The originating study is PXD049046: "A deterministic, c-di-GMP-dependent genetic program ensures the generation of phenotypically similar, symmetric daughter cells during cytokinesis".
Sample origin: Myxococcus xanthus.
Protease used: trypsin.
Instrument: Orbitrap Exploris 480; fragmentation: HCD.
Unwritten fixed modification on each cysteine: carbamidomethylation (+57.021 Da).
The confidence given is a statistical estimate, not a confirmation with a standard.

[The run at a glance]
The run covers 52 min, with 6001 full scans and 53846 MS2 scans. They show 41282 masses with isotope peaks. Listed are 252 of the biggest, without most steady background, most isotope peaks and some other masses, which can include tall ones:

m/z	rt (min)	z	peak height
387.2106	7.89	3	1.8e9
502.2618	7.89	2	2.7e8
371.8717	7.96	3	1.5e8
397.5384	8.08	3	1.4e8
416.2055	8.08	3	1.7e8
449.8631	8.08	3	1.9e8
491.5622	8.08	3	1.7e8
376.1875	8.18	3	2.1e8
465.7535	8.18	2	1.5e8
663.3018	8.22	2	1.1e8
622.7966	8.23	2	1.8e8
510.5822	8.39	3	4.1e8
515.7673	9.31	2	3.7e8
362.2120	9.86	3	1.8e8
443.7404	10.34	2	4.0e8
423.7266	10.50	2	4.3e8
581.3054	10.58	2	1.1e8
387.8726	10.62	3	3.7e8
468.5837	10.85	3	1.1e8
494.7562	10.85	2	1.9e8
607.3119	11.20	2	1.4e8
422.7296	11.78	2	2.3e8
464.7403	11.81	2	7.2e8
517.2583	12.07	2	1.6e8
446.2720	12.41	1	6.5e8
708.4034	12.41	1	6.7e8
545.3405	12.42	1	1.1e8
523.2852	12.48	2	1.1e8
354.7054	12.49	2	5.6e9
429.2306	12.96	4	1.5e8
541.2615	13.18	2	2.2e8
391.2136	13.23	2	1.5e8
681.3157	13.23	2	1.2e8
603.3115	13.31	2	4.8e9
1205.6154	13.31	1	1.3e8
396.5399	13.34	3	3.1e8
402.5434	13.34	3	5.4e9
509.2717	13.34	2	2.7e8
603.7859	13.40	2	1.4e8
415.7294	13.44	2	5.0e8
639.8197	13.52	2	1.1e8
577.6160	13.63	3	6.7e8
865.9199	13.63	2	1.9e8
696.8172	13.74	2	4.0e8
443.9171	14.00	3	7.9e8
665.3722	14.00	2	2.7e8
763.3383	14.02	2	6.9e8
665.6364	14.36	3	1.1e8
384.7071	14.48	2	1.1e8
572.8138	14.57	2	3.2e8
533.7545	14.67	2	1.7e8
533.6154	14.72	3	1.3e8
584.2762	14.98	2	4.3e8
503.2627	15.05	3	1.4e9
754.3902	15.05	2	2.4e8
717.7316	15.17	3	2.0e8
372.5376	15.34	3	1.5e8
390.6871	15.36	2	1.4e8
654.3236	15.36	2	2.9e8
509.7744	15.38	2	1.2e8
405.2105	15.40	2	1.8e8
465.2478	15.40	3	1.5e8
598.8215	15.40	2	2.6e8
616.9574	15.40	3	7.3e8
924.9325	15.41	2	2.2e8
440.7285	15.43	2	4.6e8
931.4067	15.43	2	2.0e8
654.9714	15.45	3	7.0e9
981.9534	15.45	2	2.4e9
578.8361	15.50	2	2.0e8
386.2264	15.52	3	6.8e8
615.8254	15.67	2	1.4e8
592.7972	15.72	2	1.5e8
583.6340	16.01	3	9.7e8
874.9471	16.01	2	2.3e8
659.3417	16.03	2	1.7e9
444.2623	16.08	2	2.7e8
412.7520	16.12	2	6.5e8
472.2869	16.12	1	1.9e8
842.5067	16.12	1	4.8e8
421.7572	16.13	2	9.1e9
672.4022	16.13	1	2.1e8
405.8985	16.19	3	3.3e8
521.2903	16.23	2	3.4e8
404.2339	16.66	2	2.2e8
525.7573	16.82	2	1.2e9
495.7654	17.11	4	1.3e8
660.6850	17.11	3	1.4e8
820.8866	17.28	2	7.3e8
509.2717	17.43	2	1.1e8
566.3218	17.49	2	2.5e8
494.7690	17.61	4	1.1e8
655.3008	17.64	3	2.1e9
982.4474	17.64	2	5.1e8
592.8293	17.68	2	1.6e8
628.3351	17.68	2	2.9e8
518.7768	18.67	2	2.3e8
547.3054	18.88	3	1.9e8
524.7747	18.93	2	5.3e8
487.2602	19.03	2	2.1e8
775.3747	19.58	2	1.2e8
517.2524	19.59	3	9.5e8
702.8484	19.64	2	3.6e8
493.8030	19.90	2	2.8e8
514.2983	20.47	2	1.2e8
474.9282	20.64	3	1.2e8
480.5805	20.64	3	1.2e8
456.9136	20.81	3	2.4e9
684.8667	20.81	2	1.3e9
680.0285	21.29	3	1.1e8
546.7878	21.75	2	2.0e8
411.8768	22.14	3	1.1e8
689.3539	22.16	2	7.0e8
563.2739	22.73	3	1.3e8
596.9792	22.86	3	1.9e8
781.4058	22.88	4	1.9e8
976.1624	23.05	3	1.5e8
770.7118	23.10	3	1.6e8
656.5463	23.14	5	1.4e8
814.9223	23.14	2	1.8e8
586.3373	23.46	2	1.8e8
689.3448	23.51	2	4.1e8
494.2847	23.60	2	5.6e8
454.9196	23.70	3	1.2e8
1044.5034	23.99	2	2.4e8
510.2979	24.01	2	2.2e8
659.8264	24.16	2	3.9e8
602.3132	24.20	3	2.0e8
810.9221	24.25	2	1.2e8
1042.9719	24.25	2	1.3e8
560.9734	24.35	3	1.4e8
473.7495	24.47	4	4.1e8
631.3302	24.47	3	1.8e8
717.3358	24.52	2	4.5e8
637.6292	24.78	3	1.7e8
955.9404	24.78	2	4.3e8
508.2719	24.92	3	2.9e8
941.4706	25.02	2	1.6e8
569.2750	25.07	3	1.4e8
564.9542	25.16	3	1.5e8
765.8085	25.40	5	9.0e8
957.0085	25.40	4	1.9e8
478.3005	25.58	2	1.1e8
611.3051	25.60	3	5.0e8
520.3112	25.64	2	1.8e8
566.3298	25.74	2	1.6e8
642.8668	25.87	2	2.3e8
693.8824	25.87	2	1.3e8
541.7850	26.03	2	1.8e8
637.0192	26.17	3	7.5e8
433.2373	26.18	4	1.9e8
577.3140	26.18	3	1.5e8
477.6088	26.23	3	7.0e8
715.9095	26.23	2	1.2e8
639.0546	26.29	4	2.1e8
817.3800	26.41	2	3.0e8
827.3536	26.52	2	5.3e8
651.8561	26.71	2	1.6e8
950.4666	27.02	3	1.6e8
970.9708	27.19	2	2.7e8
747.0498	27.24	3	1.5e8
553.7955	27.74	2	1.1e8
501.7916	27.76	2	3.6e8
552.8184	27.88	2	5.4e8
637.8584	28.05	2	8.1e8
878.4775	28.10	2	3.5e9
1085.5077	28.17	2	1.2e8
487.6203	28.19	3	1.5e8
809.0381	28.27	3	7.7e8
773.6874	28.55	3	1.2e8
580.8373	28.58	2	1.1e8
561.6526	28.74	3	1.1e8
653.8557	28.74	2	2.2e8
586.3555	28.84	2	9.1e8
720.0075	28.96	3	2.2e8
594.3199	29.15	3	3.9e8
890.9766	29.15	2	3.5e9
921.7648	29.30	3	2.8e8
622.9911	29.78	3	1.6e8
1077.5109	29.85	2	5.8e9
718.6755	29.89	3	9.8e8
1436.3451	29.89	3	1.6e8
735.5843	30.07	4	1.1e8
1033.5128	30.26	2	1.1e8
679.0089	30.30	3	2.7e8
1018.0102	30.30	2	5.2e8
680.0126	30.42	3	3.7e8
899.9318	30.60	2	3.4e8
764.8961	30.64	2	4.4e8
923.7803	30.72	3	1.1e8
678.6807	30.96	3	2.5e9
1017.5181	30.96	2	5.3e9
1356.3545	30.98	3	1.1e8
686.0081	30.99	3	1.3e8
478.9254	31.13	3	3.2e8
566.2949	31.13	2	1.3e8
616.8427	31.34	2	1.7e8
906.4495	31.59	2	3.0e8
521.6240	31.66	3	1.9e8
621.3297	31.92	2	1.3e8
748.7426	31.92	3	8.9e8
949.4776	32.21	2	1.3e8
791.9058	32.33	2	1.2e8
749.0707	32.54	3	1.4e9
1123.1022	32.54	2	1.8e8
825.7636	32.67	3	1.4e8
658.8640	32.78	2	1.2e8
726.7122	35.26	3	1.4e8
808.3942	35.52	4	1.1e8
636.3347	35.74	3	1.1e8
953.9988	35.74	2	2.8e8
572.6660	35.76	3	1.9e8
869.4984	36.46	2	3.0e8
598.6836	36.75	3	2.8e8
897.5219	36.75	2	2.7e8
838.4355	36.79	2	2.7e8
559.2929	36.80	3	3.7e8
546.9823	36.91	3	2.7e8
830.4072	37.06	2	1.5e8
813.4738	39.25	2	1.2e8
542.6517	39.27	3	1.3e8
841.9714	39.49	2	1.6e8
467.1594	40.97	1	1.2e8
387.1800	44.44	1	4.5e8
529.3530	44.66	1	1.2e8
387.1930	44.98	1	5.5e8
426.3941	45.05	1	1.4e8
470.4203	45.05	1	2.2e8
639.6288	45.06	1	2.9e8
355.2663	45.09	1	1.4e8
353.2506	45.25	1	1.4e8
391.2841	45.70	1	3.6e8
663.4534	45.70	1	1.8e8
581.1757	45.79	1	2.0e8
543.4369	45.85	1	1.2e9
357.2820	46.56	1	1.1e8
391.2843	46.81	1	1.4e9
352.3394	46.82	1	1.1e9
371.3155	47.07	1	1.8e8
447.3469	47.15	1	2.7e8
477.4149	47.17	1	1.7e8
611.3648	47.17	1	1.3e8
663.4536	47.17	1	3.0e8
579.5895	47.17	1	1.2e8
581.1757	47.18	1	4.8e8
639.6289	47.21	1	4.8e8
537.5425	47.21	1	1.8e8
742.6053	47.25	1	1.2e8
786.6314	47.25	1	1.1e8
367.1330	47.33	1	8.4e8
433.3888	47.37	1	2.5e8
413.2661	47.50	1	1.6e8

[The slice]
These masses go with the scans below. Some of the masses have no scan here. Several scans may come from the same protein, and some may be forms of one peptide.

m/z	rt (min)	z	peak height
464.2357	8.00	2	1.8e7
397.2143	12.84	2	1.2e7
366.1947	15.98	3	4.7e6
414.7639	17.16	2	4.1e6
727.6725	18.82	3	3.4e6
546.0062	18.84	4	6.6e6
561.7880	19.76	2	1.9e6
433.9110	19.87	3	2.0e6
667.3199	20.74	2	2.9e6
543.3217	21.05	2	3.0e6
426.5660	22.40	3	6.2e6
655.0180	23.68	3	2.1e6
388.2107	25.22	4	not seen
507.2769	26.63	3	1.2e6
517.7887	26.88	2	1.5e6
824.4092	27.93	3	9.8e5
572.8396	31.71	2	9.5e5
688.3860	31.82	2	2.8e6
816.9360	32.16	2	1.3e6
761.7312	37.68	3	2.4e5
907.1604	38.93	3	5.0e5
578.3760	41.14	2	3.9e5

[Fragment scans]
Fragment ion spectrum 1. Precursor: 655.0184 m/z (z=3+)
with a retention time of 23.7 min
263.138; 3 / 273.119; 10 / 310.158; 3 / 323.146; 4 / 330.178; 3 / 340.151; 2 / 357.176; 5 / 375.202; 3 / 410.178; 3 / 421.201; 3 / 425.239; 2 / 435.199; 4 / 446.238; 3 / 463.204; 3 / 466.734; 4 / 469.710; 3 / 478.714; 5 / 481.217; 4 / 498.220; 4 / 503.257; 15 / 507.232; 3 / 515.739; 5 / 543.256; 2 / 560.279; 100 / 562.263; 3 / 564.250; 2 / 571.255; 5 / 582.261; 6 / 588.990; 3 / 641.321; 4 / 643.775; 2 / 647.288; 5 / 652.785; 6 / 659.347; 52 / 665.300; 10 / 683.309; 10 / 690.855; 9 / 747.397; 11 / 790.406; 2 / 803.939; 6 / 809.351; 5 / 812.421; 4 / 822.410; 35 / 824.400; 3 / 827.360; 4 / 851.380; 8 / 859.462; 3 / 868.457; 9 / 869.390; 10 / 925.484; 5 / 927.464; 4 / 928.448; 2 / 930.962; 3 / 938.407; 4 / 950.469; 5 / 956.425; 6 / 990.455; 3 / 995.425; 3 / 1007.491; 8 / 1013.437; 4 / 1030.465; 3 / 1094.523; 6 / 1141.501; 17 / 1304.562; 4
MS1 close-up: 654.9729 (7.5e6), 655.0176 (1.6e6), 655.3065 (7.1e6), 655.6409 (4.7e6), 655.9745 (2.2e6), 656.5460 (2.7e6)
Assignment: LNELIVK(+226.08)HTGQSIER (0.40); or another sequence or form (0.60)
Protein: ATP-dependent Clp protease proteolytic subunit 1 (clpP1, Q1DAT0) (or a close relative), if the peptide is right
Marked peaks: 340.151 = b3-NH3, 357.176 = b3, 641.321 = y9^2, 690.855 = y10^2, 747.397 = y11^2, 790.406 = y7, 803.939 = y12^2, 859.462 = y13-H2O^2, 868.457 = y13^2, 925.484 = y14^2, 927.464 = y8

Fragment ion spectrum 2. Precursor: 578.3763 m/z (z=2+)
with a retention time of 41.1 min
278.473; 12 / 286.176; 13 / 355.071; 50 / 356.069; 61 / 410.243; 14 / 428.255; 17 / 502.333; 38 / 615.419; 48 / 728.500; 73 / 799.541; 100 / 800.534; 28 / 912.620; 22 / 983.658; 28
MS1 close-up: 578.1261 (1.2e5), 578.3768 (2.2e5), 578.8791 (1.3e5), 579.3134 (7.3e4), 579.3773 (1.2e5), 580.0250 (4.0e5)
Assignment: ATALALLTLLR (0.99)
Protein: von Willebrand factor type A domain protein (MXAN_0776, Q1DE81)
Marked peaks: 286.176 = int(TAL), 410.243 = b5-H2O, 428.255 = b5, 502.333 = y4, 615.419 = y5, 728.500 = y6, 799.541 = y7, 912.620 = y8, 983.658 = y9

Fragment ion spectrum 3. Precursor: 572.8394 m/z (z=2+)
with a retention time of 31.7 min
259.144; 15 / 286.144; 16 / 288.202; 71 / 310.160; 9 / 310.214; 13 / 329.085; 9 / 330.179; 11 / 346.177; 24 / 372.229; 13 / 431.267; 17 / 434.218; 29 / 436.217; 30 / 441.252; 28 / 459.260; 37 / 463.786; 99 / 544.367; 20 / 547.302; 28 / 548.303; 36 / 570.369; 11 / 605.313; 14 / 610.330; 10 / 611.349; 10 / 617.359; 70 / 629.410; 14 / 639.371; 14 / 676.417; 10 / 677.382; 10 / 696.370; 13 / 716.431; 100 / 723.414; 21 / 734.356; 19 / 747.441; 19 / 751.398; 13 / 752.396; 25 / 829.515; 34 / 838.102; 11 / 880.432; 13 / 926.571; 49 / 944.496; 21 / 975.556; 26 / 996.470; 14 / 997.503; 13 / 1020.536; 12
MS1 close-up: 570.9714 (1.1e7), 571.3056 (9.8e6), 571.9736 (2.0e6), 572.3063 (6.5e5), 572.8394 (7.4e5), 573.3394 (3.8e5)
Assignment: FAPLVTLDLR (0.99)
Protein: Thioesterase (BHS09_00325, A0AAE6FUG7)
Marked peaks: 288.202 = y2, 310.214 = int(PLV), 463.786 = y8^2, 611.349 = b6-H2O, 617.359 = y5, 639.371 = int(PLVTLD), 716.431 = y6, 829.515 = y7, 926.571 = y8

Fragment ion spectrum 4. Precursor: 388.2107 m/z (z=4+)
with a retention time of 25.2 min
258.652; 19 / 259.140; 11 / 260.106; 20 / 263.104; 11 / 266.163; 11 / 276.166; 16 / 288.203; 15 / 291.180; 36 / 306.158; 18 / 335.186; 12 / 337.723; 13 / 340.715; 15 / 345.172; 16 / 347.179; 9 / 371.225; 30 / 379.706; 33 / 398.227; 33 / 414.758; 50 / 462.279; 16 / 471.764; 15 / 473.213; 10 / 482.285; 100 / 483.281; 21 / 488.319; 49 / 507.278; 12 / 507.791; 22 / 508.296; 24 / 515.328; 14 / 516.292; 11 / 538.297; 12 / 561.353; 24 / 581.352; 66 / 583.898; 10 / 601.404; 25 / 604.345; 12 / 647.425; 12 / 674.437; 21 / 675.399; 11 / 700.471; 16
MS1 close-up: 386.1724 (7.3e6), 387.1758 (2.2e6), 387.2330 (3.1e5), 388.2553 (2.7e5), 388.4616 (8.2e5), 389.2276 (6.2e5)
Assignment: NLHAATFDVVGHLR (0.90)
Protein: Lipoprotein (HNV28_17265, A0A7Y4IK42)
Marked peaks: 288.203 = y2, 291.180 = y5^2, 340.715 = y6^2, 347.179 = b3-H2O, 398.227 = y7^2, 471.764 = y8^2, 482.285 = y4, 581.352 = y5

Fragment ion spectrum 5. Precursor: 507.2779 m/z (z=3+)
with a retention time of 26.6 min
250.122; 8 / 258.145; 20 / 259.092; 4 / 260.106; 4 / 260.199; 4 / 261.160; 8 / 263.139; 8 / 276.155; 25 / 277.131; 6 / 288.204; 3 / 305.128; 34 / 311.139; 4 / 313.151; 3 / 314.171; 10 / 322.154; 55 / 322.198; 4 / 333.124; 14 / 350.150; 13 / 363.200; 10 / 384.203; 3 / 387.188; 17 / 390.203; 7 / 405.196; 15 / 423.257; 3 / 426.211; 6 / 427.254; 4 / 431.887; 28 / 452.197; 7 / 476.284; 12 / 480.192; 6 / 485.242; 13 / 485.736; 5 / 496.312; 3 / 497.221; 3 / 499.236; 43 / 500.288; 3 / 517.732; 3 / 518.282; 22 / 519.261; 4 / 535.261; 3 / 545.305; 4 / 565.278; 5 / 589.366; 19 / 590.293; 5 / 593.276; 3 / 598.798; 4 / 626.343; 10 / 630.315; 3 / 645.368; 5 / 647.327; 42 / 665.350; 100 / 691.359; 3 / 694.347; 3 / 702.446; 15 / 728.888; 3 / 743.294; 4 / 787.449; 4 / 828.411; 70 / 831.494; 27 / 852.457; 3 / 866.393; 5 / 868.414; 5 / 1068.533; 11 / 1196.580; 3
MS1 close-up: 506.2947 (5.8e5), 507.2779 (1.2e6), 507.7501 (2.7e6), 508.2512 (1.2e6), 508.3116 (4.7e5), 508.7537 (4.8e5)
Assignment: LLPQSEWDKYLK (0.90)
Protein: Lipoprotein (HNV28_17265, A0A7Y4IK42)
Marked peaks: 260.199 = y2, 423.257 = y3, 431.887 = y10^3, 590.293 = y9-NH3^2, 598.798 = y9^2, 647.327 = y10^2, 852.457 = y6, 1068.533 = y8, 1196.580 = y9
Another precursor seems to contribute: WYFLEEK/2 at m/z 507.75, with 276.155 = y2, 350.150 = b2, 405.196 = y3, 518.282 = y4, 665.350 = y5, 828.411 = y6

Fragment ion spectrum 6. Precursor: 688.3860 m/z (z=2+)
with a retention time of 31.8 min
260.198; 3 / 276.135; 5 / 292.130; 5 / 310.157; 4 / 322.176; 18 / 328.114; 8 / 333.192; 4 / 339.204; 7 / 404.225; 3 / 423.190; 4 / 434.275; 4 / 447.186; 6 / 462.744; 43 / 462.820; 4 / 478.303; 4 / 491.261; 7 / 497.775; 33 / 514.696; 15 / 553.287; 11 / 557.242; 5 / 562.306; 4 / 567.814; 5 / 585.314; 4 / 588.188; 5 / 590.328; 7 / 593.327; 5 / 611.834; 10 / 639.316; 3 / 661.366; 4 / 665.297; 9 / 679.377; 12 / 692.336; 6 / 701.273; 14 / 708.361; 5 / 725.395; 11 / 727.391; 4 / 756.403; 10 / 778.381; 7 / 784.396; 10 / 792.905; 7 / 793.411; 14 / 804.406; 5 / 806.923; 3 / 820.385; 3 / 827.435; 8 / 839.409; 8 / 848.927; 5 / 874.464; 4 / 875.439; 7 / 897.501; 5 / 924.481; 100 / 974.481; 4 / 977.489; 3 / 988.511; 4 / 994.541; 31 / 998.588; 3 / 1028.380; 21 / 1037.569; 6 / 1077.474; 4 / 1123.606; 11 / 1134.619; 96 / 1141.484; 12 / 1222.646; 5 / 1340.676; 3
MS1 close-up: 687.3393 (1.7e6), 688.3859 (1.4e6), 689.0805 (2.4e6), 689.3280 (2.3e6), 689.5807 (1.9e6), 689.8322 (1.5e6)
Assignment: QLPLPAYDFALK (0.99)
Protein: Glycine--tRNA ligase alpha subunit (glyQ, Q1D7S0)
Marked peaks: 260.198 = y2, 322.176 = b3-NH3, 339.204 = b3, 434.275 = b4-H2O, 447.186 = int(PAYD), 462.744 = y8^2, 478.303 = y4, 567.814 = y10^2, 593.327 = y5, 665.297 = int(PAYDFA), 679.377 = p-H2O^2, 756.403 = y6, 827.435 = y7, 924.481 = y8, 1037.569 = y9, 1134.619 = y10
Another precursor seems to contribute: M(+15.99)MGHDLPDDLYGAVVEPLGHVSAASR/4 at m/z 689.08, with 404.225 = y4, 491.261 = y5, 588.188 = b5, 590.328 = y6, 701.273 = b6, 994.541 = y10, 1028.380 = b9

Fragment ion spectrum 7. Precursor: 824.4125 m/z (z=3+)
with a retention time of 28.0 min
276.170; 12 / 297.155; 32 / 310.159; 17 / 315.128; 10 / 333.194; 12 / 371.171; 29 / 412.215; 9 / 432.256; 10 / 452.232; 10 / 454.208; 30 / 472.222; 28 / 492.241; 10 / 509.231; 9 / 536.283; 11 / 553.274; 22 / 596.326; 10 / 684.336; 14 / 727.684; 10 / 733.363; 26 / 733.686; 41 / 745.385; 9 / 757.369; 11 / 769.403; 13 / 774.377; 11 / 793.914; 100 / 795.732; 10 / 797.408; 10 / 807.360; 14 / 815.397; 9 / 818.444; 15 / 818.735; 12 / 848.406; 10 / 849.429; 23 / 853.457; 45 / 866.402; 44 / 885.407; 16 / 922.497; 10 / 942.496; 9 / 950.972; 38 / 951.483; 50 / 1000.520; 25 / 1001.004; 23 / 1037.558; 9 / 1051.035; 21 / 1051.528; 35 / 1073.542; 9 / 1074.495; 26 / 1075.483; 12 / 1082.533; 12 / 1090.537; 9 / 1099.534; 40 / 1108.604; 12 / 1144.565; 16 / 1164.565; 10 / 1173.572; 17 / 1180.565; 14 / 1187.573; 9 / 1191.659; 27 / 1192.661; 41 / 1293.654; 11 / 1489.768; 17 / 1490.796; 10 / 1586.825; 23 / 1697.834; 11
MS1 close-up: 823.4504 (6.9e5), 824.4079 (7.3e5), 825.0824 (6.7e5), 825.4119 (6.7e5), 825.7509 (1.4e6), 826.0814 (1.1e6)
Assignment: SPWTVGEQPPVLEGKPASDYWK (0.90)
Protein: Glycine--tRNA ligase alpha subunit (glyQ, Q1D7S0)
Marked peaks: 315.128 = int(GEQ), 333.194 = y2, 371.171 = b3, 454.208 = b4-H2O, 472.222 = b4, 553.274 = b5-H2O, 745.385 = y13^2, 793.914 = y14^2, 818.735 = p-NH3^3, 848.406 = y7-H2O, 849.429 = y15-NH3^2, 866.402 = y7, 885.407 = b8, 950.972 = y17^2, 1000.520 = y18^2, 1051.035 = y19^2, 1051.528 = y9, 1180.565 = y10, 1293.654 = y11, 1489.768 = y13, 1586.825 = y14, 1697.834 = y15-NH3

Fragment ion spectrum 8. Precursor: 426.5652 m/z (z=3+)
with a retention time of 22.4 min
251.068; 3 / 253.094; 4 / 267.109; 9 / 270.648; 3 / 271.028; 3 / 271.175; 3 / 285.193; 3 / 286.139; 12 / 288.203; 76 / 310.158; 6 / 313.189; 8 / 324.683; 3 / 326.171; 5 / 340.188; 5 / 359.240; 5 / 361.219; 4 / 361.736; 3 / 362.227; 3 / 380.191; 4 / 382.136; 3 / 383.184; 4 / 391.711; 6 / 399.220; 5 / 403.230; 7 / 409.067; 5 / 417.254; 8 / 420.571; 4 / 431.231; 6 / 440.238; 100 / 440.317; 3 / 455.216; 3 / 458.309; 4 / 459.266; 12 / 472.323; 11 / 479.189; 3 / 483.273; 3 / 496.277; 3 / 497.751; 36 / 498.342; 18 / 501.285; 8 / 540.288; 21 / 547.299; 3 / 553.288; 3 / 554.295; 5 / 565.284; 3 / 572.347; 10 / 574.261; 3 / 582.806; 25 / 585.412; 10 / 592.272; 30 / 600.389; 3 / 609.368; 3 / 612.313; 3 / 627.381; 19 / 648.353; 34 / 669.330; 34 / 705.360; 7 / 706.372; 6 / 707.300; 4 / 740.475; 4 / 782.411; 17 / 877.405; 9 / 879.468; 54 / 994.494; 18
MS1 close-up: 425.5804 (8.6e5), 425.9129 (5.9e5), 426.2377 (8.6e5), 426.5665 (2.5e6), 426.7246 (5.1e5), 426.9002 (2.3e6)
Assignment: IGIDPLEHDIR (0.99)
Protein: Glycine--tRNA ligase alpha subunit (glyQ, Q1D7S0)
Marked peaks: 253.094 = int(HD), 267.109 = int(EH), 270.648 = y4^2, 271.175 = y2-NH3, 286.139 = int(GID), 288.203 = y2, 326.171 = int(IDP), 340.188 = int(PLE), 380.191 = int(LEH), 382.136 = int(EHD), 391.711 = y6^2, 399.220 = b4, 403.230 = y3, 431.231 = y7-H2O^2, 440.238 = y7^2, 455.216 = int(DPLE), 496.277 = b5, 497.751 = y8^2, 540.288 = y4, 554.295 = y9^2, 582.806 = y10^2, 592.272 = int(PLEHD), 669.330 = y5, 705.360 = int(PLEHDI), 782.411 = y6, 879.468 = y7, 994.494 = y8

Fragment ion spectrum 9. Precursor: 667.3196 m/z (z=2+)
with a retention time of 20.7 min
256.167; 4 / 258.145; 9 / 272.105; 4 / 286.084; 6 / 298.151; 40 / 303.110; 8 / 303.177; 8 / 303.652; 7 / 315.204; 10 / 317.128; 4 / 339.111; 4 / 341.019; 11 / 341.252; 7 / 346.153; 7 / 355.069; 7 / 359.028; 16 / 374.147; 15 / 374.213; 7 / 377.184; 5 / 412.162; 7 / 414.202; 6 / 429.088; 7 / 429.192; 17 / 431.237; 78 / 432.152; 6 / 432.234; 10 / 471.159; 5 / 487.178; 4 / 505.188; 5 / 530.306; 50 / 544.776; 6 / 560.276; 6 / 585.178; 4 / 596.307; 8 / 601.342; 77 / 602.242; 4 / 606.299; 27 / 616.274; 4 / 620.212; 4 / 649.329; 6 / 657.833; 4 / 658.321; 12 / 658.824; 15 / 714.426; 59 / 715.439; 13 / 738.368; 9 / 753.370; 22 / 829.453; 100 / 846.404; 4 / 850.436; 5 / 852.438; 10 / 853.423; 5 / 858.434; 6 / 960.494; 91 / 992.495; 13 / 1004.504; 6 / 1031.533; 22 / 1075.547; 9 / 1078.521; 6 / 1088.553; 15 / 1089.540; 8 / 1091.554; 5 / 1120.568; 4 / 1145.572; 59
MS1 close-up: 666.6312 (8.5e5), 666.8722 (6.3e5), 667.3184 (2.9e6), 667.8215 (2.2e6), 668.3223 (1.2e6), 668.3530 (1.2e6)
Assignment: GMGGAMDLAVGAQR (0.99)
Protein: CoA transferase subunit B (BHS09_18690, A0A4Y6DHG2)
Marked peaks: 303.110 = b4, 303.177 = y2, 317.128 = int(MGGA), 346.153 = a5, 374.147 = b5, 374.213 = y3, 414.202 = y4-NH3, 431.237 = y4, 487.178 = b6-H2O, 505.188 = b6, 530.306 = y5, 544.776 = y11^2, 601.342 = y6, 620.212 = b7, 658.321 = p-H2O^2, 658.824 = p-H2O^2 M+1, 714.426 = y7, 829.453 = y8, 960.494 = y9, 1031.533 = y10, 1088.553 = y11, 1145.572 = y12

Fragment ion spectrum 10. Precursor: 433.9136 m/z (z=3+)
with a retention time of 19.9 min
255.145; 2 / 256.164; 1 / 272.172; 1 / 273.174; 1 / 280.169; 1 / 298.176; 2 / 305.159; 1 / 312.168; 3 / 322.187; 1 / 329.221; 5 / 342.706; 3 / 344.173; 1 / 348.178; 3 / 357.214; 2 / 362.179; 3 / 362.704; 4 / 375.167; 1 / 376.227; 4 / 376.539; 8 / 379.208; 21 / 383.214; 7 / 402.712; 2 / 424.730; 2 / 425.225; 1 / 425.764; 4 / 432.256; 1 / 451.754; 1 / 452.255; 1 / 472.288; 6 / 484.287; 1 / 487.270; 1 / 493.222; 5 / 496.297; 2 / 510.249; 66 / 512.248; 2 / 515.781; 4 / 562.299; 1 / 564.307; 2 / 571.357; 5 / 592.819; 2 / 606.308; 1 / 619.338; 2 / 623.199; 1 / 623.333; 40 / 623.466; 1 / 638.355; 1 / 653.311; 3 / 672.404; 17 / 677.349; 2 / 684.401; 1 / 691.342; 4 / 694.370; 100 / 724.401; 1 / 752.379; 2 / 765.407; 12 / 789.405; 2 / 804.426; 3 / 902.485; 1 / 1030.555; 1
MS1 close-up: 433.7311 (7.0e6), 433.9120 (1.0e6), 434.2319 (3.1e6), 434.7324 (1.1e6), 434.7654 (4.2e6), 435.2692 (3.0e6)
Assignment: LGPGALDELKER isolated at M+2 (0.90)
Protein: DNA-directed DNA polymerase (BHS09_13475, A0AAE6KS87)
Marked peaks: 273.174 = y4^2, 376.539 = y10^3, 432.256 = y3, 451.754 = y7^2, 452.255 = y7^2 M+1, 487.270 = y8^2, 515.781 = y9^2, 562.299 = b11^2, 564.307 = y10^2, 592.819 = y11^2, 789.405 = y6, 902.485 = y7, 1030.555 = y9

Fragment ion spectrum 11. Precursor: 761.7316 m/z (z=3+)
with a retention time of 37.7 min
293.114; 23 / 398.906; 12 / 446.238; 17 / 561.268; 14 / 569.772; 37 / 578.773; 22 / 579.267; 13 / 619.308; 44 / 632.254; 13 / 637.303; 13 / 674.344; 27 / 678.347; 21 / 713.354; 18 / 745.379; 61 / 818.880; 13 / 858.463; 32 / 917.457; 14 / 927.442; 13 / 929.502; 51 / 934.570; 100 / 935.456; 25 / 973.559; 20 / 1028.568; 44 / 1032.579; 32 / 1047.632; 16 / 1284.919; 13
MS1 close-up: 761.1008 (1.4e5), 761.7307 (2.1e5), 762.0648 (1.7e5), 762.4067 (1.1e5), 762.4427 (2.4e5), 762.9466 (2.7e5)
Assignment: ATADAPADAATVTVVAIALDAEAR (0.90)
Protein: PEGA domain-containing protein (BHS09_28740, A0AAE6G4U6)
Marked peaks: 446.238 = y4, 674.344 = y6, 745.379 = y7, 858.463 = y8, 929.502 = y9, 1028.568 = y10

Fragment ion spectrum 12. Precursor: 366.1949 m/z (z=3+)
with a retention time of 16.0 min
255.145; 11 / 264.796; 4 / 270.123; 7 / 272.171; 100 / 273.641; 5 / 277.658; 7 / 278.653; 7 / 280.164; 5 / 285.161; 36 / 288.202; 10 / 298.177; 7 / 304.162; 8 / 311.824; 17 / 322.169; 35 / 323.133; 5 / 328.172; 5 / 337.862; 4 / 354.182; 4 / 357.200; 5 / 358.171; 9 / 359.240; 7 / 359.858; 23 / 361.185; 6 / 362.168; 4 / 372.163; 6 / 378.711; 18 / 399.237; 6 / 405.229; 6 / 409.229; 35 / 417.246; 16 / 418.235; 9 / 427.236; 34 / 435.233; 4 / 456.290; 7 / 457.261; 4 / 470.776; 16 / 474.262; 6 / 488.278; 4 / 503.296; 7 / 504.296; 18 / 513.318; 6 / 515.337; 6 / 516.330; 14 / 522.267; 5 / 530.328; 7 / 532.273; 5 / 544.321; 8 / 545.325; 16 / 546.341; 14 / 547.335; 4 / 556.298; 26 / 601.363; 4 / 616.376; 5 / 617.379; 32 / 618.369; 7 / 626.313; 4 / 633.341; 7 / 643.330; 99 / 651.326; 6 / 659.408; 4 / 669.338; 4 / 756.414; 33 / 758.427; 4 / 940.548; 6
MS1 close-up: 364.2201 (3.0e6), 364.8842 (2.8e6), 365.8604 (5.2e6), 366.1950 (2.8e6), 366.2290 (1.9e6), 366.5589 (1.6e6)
Assignment: QNPLSFHPR isolated at M+1 (0.90)
Protein: DSBA-like thioredoxin domain protein (MXAN_3206, Q1D7G6)
Marked peaks: 255.145 = y2-NH3, 272.171 = y2, 278.653 = y4^2, 280.164 = int(PLS-H2O), 285.161 = y7^3, 298.177 = int(PLS), 322.169 = y5^2, 323.133 = b3-NH3, 359.858 = p-H2O^3, 372.163 = int(SFH), 378.711 = y6^2, 409.229 = y3, 418.235 = y7-H2O^2, 427.236 = y7^2, 435.233 = b4-H2O, 522.267 = b5-H2O, 556.298 = y4, 643.330 = y5, 669.338 = b6-H2O, 756.414 = y6
Another precursor seems to contribute: RGNHEVMVR/3 at m/z 366.53, with 328.172 = b3, 405.229 = y3, 504.296 = y4, 633.341 = y5

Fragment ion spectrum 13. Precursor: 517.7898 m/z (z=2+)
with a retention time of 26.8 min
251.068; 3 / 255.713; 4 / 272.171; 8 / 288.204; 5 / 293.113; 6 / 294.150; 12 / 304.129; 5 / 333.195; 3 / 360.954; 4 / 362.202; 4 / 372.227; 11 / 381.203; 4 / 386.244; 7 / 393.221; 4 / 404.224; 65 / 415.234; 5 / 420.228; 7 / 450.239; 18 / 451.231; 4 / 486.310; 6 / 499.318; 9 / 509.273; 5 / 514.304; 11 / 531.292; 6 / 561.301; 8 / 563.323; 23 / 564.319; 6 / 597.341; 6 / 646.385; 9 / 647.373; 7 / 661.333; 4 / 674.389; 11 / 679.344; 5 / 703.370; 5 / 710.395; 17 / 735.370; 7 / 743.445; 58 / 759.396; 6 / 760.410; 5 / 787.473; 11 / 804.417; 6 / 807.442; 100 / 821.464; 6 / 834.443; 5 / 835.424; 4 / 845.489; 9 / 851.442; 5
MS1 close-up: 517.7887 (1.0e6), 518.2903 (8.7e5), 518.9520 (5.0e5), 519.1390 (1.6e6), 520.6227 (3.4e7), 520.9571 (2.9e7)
Assignment: NIPFIGVM(+15.99)K (0.99)
Protein: Hypoxanthine phosphoribosyltransferase (hpt, A0A4Y6CES9)
Marked peaks: 294.150 = y2, 372.227 = y7-CH4SO^2, 393.221 = y3, 404.224 = y7^2, 415.234 = int(PFIG), 450.239 = y4, 509.273 = p-NH3^2, 514.304 = int(PFIGV), 563.323 = y5, 710.395 = y6, 743.445 = y7-CH4SO, 807.442 = y7

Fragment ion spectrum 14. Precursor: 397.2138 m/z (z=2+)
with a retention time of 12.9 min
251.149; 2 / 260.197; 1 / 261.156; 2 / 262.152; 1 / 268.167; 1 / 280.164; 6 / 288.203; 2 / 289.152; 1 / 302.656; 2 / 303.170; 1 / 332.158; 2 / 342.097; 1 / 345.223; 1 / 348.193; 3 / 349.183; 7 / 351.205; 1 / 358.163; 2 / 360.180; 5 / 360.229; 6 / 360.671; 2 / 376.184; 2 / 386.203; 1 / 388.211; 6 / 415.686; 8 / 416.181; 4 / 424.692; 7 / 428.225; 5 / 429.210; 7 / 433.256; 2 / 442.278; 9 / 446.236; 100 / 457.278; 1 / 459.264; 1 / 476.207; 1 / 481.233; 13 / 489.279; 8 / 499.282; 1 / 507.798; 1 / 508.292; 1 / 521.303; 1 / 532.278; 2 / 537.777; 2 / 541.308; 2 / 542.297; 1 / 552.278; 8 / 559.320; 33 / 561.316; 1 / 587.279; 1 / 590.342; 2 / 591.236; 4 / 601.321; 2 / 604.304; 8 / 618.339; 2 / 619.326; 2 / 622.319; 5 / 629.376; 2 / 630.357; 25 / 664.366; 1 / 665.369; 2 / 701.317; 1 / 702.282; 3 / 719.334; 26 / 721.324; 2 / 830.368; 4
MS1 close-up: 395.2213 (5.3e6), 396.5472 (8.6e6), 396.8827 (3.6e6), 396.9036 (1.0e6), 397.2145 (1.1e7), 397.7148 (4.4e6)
Assignment: YALPSSR (0.99)
Protein: ATP-dependent Clp protease proteolytic subunit 1 (clpP1, Q1DAT0) (or a close relative)
Marked peaks: 262.152 = y2, 280.164 = y5^2, 332.158 = y3-NH3, 348.193 = b3, 349.183 = y3, 388.211 = p-H2O^2, 428.225 = y4-H2O, 429.210 = y4-NH3, 446.236 = y4, 532.278 = b5, 541.308 = y5-H2O, 542.297 = y5-NH3, 559.320 = y5, 630.357 = y6

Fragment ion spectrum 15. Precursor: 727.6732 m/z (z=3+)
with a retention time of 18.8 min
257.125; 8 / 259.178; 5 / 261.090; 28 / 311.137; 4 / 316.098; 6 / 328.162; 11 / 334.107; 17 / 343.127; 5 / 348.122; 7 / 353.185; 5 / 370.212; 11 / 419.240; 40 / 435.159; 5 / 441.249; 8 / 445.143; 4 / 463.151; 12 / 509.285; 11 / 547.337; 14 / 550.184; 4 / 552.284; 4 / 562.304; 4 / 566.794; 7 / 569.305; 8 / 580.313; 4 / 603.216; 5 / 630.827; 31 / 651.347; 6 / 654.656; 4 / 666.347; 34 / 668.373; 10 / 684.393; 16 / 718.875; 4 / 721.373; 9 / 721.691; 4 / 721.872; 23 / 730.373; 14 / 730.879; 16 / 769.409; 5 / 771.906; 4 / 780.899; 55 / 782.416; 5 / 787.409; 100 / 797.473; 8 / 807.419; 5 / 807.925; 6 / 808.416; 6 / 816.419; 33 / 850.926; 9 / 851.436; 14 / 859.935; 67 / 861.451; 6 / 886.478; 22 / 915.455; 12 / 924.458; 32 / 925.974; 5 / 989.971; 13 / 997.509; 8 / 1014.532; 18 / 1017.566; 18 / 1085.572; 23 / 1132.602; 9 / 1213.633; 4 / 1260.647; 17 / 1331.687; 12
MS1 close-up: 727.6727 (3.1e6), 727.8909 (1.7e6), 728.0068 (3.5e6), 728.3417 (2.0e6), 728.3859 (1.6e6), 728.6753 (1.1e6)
Assignment: SDMESATQAGADGYIHKPFR (0.99)
Protein: Response regulator (MXAN_5656, Q1D0M9)
Marked peaks: 257.125 = int(QAG), 261.090 = int(ME), 316.098 = b3-H2O, 328.162 = int(QAGA), 334.107 = b3, 348.122 = int(MES), 419.240 = y3, 445.143 = b4-H2O, 463.151 = b4, 509.285 = y8^2, 547.337 = y4, 550.184 = b5, 566.794 = y9^2, 603.216 = b6-H2O, 630.827 = y11^2, 666.347 = y12^2, 684.393 = y5, 721.373 = y13-H2O^2, 721.872 = y13-NH3^2, 730.373 = y13^2, 730.879 = y13^2 M+1, 780.899 = y14^2, 797.473 = y6, 807.419 = y15-H2O^2, 807.925 = y15-H2O^2 M+1, 816.419 = y15^2, 850.926 = y16-H2O^2, 851.436 = y16-H2O^2 M+1, 859.935 = y16^2, 915.455 = y17-H2O^2, 924.458 = y17^2, 989.971 = y18^2, 1017.566 = y8, 1132.602 = y9, 1260.647 = y11, 1331.687 = y12
Another precursor seems to contribute: LGAQAQVPGAAGTWK/2 at m/z 727.89, with 441.249 = b5, 569.305 = b6, 668.373 = b7, 787.409 = y8, 886.478 = y9, 1014.532 = y10, 1085.572 = y11, 1213.633 = y12

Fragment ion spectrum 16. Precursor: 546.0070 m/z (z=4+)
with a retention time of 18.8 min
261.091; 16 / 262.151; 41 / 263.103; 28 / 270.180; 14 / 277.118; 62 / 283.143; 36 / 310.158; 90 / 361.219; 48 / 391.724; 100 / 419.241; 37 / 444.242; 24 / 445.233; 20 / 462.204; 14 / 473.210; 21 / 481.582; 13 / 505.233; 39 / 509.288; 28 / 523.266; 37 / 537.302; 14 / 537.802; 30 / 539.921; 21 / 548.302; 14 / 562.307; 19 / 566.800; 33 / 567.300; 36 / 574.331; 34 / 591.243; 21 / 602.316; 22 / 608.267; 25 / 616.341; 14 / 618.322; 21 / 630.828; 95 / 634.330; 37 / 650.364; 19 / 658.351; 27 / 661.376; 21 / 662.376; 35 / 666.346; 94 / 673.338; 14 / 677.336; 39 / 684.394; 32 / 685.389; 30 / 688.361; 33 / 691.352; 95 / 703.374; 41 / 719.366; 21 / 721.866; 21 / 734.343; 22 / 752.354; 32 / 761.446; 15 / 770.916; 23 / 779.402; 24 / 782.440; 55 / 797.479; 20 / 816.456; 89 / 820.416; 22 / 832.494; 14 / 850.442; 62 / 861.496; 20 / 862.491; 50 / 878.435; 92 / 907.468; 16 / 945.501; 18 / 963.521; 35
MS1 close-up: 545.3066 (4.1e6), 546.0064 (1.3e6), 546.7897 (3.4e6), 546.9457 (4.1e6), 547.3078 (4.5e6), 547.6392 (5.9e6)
Same neutral mass as scan 15, in a different charge state and at about the same time. Shared peaks include that scan's y3, y5, y6, y8^2, y9^2, y11^2 and y12^2.
Assignment: SDMESATQAGADGYIHKPFR (0.90)
Protein: Response regulator (MXAN_5656, Q1D0M9)
Marked peaks: 419.241 = y3, 509.288 = y8^2, 566.800 = y9^2, 567.300 = y9^2 M+1, 602.316 = y10^2, 630.828 = y11^2, 666.346 = y12^2, 684.394 = y5, 721.866 = y13-NH3^2, 797.479 = y6
Another precursor seems to contribute: DFLEANKTTLGSDAR/3 at m/z 546.61, with 263.103 = b2, 505.233 = b4, 618.322 = y6, 719.366 = y7, 820.416 = y8

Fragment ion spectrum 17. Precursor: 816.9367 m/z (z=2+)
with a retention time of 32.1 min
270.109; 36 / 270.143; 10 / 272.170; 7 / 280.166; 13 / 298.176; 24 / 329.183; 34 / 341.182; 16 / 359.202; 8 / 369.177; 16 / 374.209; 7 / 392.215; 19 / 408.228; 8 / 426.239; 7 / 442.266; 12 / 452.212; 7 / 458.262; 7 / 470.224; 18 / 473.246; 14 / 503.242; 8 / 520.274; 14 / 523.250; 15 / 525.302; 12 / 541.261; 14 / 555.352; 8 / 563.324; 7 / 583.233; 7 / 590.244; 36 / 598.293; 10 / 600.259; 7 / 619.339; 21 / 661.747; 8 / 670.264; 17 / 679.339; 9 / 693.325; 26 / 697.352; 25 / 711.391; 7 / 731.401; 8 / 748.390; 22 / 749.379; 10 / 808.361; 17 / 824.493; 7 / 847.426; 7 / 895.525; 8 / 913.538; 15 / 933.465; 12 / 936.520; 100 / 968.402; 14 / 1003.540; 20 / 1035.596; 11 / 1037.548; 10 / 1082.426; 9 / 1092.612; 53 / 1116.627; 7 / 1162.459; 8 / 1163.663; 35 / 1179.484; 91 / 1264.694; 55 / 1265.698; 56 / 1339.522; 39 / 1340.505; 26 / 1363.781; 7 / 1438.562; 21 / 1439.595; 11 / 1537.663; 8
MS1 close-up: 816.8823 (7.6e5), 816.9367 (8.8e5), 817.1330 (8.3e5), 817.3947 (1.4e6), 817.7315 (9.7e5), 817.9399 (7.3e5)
Assignment: GDPVTAGVPLYMLTAK (0.90)
Protein: Response regulator (MXAN_5656, Q1D0M9)
Marked peaks: 270.109 = b3, 280.166 = int(PVT-H2O), 298.176 = int(PVT), 329.183 = int(VTAG), 341.182 = a4, 369.177 = b4, 374.209 = int(PLY), 426.239 = int(PVTAG), 452.212 = b5-H2O, 470.224 = b5, 523.250 = b6-H2O, 525.302 = int(PVTAGV), 541.261 = b6, 563.324 = y5, 598.293 = b7, 679.339 = b8-H2O, 697.352 = b8, 936.520 = y8, 1035.596 = y9, 1092.612 = y10, 1163.663 = y11, 1264.694 = y12, 1265.698 = y12 M+1, 1363.781 = y13

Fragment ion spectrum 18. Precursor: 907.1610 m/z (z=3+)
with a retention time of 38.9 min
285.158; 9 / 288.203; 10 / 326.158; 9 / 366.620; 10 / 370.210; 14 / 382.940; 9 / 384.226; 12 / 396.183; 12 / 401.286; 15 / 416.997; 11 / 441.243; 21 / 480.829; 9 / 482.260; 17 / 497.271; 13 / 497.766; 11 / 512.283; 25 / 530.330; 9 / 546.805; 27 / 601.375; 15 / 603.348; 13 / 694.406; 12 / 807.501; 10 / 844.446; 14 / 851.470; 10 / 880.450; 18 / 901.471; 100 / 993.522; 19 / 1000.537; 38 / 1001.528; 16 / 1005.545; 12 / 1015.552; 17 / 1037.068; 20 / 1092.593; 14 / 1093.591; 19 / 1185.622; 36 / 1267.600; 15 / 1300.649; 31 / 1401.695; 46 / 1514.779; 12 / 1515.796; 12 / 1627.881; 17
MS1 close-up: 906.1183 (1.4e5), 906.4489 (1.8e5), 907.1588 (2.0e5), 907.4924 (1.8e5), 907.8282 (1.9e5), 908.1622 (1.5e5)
Assignment: AAVQAAPDGVIVLLTDGQVGNEAEILR (0.99)
Protein: von Willebrand factor type A domain protein (MXAN_0776, Q1DE81)
Marked peaks: 285.158 = int(GQV), 288.203 = y2, 370.210 = b4, 401.286 = y3, 441.243 = b5, 482.260 = int(PDGVI), 512.283 = b6, 530.330 = y4, 844.446 = y7, 880.450 = b10, 901.471 = y8, 993.522 = b11, 1000.537 = y9, 1092.593 = b12, 1093.591 = b12 M+1, 1185.622 = y11, 1300.649 = y12, 1401.695 = y13, 1514.779 = y14, 1627.881 = y15

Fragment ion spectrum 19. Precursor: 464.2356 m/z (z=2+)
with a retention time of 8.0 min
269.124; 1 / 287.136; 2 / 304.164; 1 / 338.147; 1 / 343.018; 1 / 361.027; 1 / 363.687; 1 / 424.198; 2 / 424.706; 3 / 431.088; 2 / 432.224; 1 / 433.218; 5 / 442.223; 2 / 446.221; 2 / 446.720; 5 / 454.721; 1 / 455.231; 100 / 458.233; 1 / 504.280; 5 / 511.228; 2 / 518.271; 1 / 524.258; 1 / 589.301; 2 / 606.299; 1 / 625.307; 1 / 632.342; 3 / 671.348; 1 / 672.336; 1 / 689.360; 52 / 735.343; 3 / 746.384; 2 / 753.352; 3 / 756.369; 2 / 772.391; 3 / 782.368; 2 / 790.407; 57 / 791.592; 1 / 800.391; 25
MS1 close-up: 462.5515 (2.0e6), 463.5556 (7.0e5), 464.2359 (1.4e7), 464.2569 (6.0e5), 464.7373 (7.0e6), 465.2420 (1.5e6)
Assignment: HTGQSIER (0.99)
Protein: ATP-dependent Clp protease proteolytic subunit 1 (clpP1, Q1DAT0) (or a close relative)
Marked peaks: 287.136 = y2-NH3, 304.164 = y2, 424.198 = b4, 455.231 = p-H2O^2, 504.280 = y4, 511.228 = b5, 606.299 = b6-H2O, 632.342 = y5, 671.348 = y6-H2O, 672.336 = y6-NH3, 689.360 = y6, 735.343 = b7-H2O, 753.352 = b7, 772.391 = y7-H2O, 790.407 = y7

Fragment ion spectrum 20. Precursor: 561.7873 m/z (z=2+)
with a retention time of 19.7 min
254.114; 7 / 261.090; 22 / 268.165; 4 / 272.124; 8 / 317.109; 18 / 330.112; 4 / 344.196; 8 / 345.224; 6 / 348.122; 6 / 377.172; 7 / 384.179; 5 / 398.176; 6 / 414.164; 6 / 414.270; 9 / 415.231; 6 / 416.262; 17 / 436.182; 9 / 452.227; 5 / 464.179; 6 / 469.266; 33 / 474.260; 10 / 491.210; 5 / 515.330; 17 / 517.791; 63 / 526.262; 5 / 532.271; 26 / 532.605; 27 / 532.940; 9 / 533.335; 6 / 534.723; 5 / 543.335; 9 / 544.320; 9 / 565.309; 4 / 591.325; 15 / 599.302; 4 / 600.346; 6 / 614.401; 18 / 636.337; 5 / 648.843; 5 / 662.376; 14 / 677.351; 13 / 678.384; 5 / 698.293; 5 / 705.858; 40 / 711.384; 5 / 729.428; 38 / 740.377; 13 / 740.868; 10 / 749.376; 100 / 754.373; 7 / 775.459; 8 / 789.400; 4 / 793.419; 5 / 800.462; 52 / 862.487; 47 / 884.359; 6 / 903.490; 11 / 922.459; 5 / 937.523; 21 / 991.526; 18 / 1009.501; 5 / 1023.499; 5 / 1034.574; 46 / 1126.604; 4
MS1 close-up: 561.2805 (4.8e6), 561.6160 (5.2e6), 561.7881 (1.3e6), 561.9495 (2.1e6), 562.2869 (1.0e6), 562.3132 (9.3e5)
Assignment: MESLESSLVK (0.90)
Protein: Lipoprotein (HNV28_17265, A0A7Y4IK42)
Marked peaks: 261.090 = b2, 330.112 = b3-H2O, 348.122 = b3, 533.335 = y5, 662.376 = y6, 775.459 = y7, 862.487 = y8, 991.526 = y9
Another precursor seems to contribute: SPSGGDFPHADVVAVAR/3 at m/z 561.28, with 272.124 = b3, 345.224 = y3, 416.262 = y4, 515.330 = y5, 614.401 = y6, 729.428 = y7, 800.462 = y8, 937.523 = y9, 1034.574 = y10

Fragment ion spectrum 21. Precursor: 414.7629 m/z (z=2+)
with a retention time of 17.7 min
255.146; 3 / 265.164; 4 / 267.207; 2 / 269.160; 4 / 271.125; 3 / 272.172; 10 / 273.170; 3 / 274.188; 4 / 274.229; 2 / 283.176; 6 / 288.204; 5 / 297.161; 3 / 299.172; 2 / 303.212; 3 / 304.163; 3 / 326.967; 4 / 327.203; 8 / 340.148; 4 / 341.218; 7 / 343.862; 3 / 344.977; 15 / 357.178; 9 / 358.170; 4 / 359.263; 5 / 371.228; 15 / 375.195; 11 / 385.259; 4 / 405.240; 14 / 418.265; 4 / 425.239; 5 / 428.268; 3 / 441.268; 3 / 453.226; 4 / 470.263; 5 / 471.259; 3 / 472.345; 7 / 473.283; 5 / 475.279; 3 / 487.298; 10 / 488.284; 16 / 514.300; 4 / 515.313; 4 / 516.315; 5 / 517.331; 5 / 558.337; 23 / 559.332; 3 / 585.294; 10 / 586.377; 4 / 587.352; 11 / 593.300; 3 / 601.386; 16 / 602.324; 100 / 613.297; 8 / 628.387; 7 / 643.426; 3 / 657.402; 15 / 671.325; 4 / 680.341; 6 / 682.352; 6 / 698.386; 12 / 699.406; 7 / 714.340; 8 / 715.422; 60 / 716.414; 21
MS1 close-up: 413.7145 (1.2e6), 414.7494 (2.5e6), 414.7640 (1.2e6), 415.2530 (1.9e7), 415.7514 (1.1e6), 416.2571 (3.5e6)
Assignment: LNELIVK (0.90)
Protein: ATP-dependent Clp protease proteolytic subunit 1 (clpP1, Q1DAT0) (or a close relative)
Marked peaks: 340.148 = b3-NH3, 357.178 = b3, 359.263 = y3, 453.226 = b4-NH3, 470.263 = b4, 472.345 = y4, 601.386 = y5, 715.422 = y6

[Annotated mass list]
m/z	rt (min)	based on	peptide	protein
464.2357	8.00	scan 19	HTGQSIER	clpP1 (or a close relative)
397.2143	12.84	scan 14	YALPSSR	clpP1 (or a close relative)
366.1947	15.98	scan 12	QNPLSFHPR isolated at M+1	DSBA-like thioredoxin domain protein (Q1D7G6)
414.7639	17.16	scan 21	LNELIVK	clpP1 (or a close relative)
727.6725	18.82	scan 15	SDMESATQAGADGYIHKPFR	Response regulator (Q1D0M9)
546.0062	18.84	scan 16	SDMESATQAGADGYIHKPFR	Response regulator (Q1D0M9)
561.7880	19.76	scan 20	MESLESSLVK	Lipoprotein (A0A7Y4IK42)
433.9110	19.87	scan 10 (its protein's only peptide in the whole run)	LGPGALDELKER isolated at M+2	DNA-directed DNA polymerase (A0AAE6KS87) (rests on one peptide)
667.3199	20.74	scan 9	GMGGAMDLAVGAQR	CoA transferase subunit B (A0A4Y6DHG2)
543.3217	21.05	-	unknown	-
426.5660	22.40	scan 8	IGIDPLEHDIR	glyQ
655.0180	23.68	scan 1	LNELIVK(+226.08)HTGQSIER (only a guess)	clpP1 (or a close relative), if the peptide is right
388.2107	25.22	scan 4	NLHAATFDVVGHLR	Lipoprotein (A0A7Y4IK42)
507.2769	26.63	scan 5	LLPQSEWDKYLK	Lipoprotein (A0A7Y4IK42)
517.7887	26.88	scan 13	NIPFIGVM(+15.99)K	hpt
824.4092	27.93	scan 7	SPWTVGEQPPVLEGKPASDYWK	glyQ
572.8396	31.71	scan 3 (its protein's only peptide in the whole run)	FAPLVTLDLR	Thioesterase (A0AAE6FUG7) (rests on one peptide)
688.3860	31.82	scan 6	QLPLPAYDFALK	glyQ
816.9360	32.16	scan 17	GDPVTAGVPLYMLTAK	Response regulator (Q1D0M9)
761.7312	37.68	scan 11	ATADAPADAATVTVVAIALDAEAR	PEGA domain-containing protein (A0AAE6G4U6)
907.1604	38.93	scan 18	AAVQAAPDGVIVLLTDGQVGNEAEILR	von Willebrand factor type A domain protein (Q1DE81)
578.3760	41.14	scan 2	ATALALLTLLR	von Willebrand factor type A domain protein (Q1DE81)

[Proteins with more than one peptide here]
- Scans 2 and 18: 2 peptides of von Willebrand factor type A domain protein (MXAN_0776, Q1DE81). These scans cover residues 367-393 and 765-775 of its 860 residues.
- Scans 4, 5 and 20: 3 peptides of Lipoprotein (HNV28_17265, A0A7Y4IK42). These scans cover residues 329-340, 374-383 and 604-617 of its 656 residues.
- Scans 6, 7 and 8: 3 peptides of Glycine--tRNA ligase alpha subunit (glyQ, Q1D7S0). These scans cover residues 99-109, 227-238 and 289-310 of its 330 residues.
- Scans 14, 19 and 21: 3 peptides of ATP-dependent Clp protease proteolytic subunit 1 (clpP1, Q1DAT0). These scans cover residues 115-121 and 152-166 of its 206 residues. Each could also come from a close relative. Scan 1 may belong here too.
- Scans 15, 16 and 17: 2 peptides of Response regulator (MXAN_5656, Q1D0M9). These scans cover residues 76-91 and 95-114 of its 133 residues.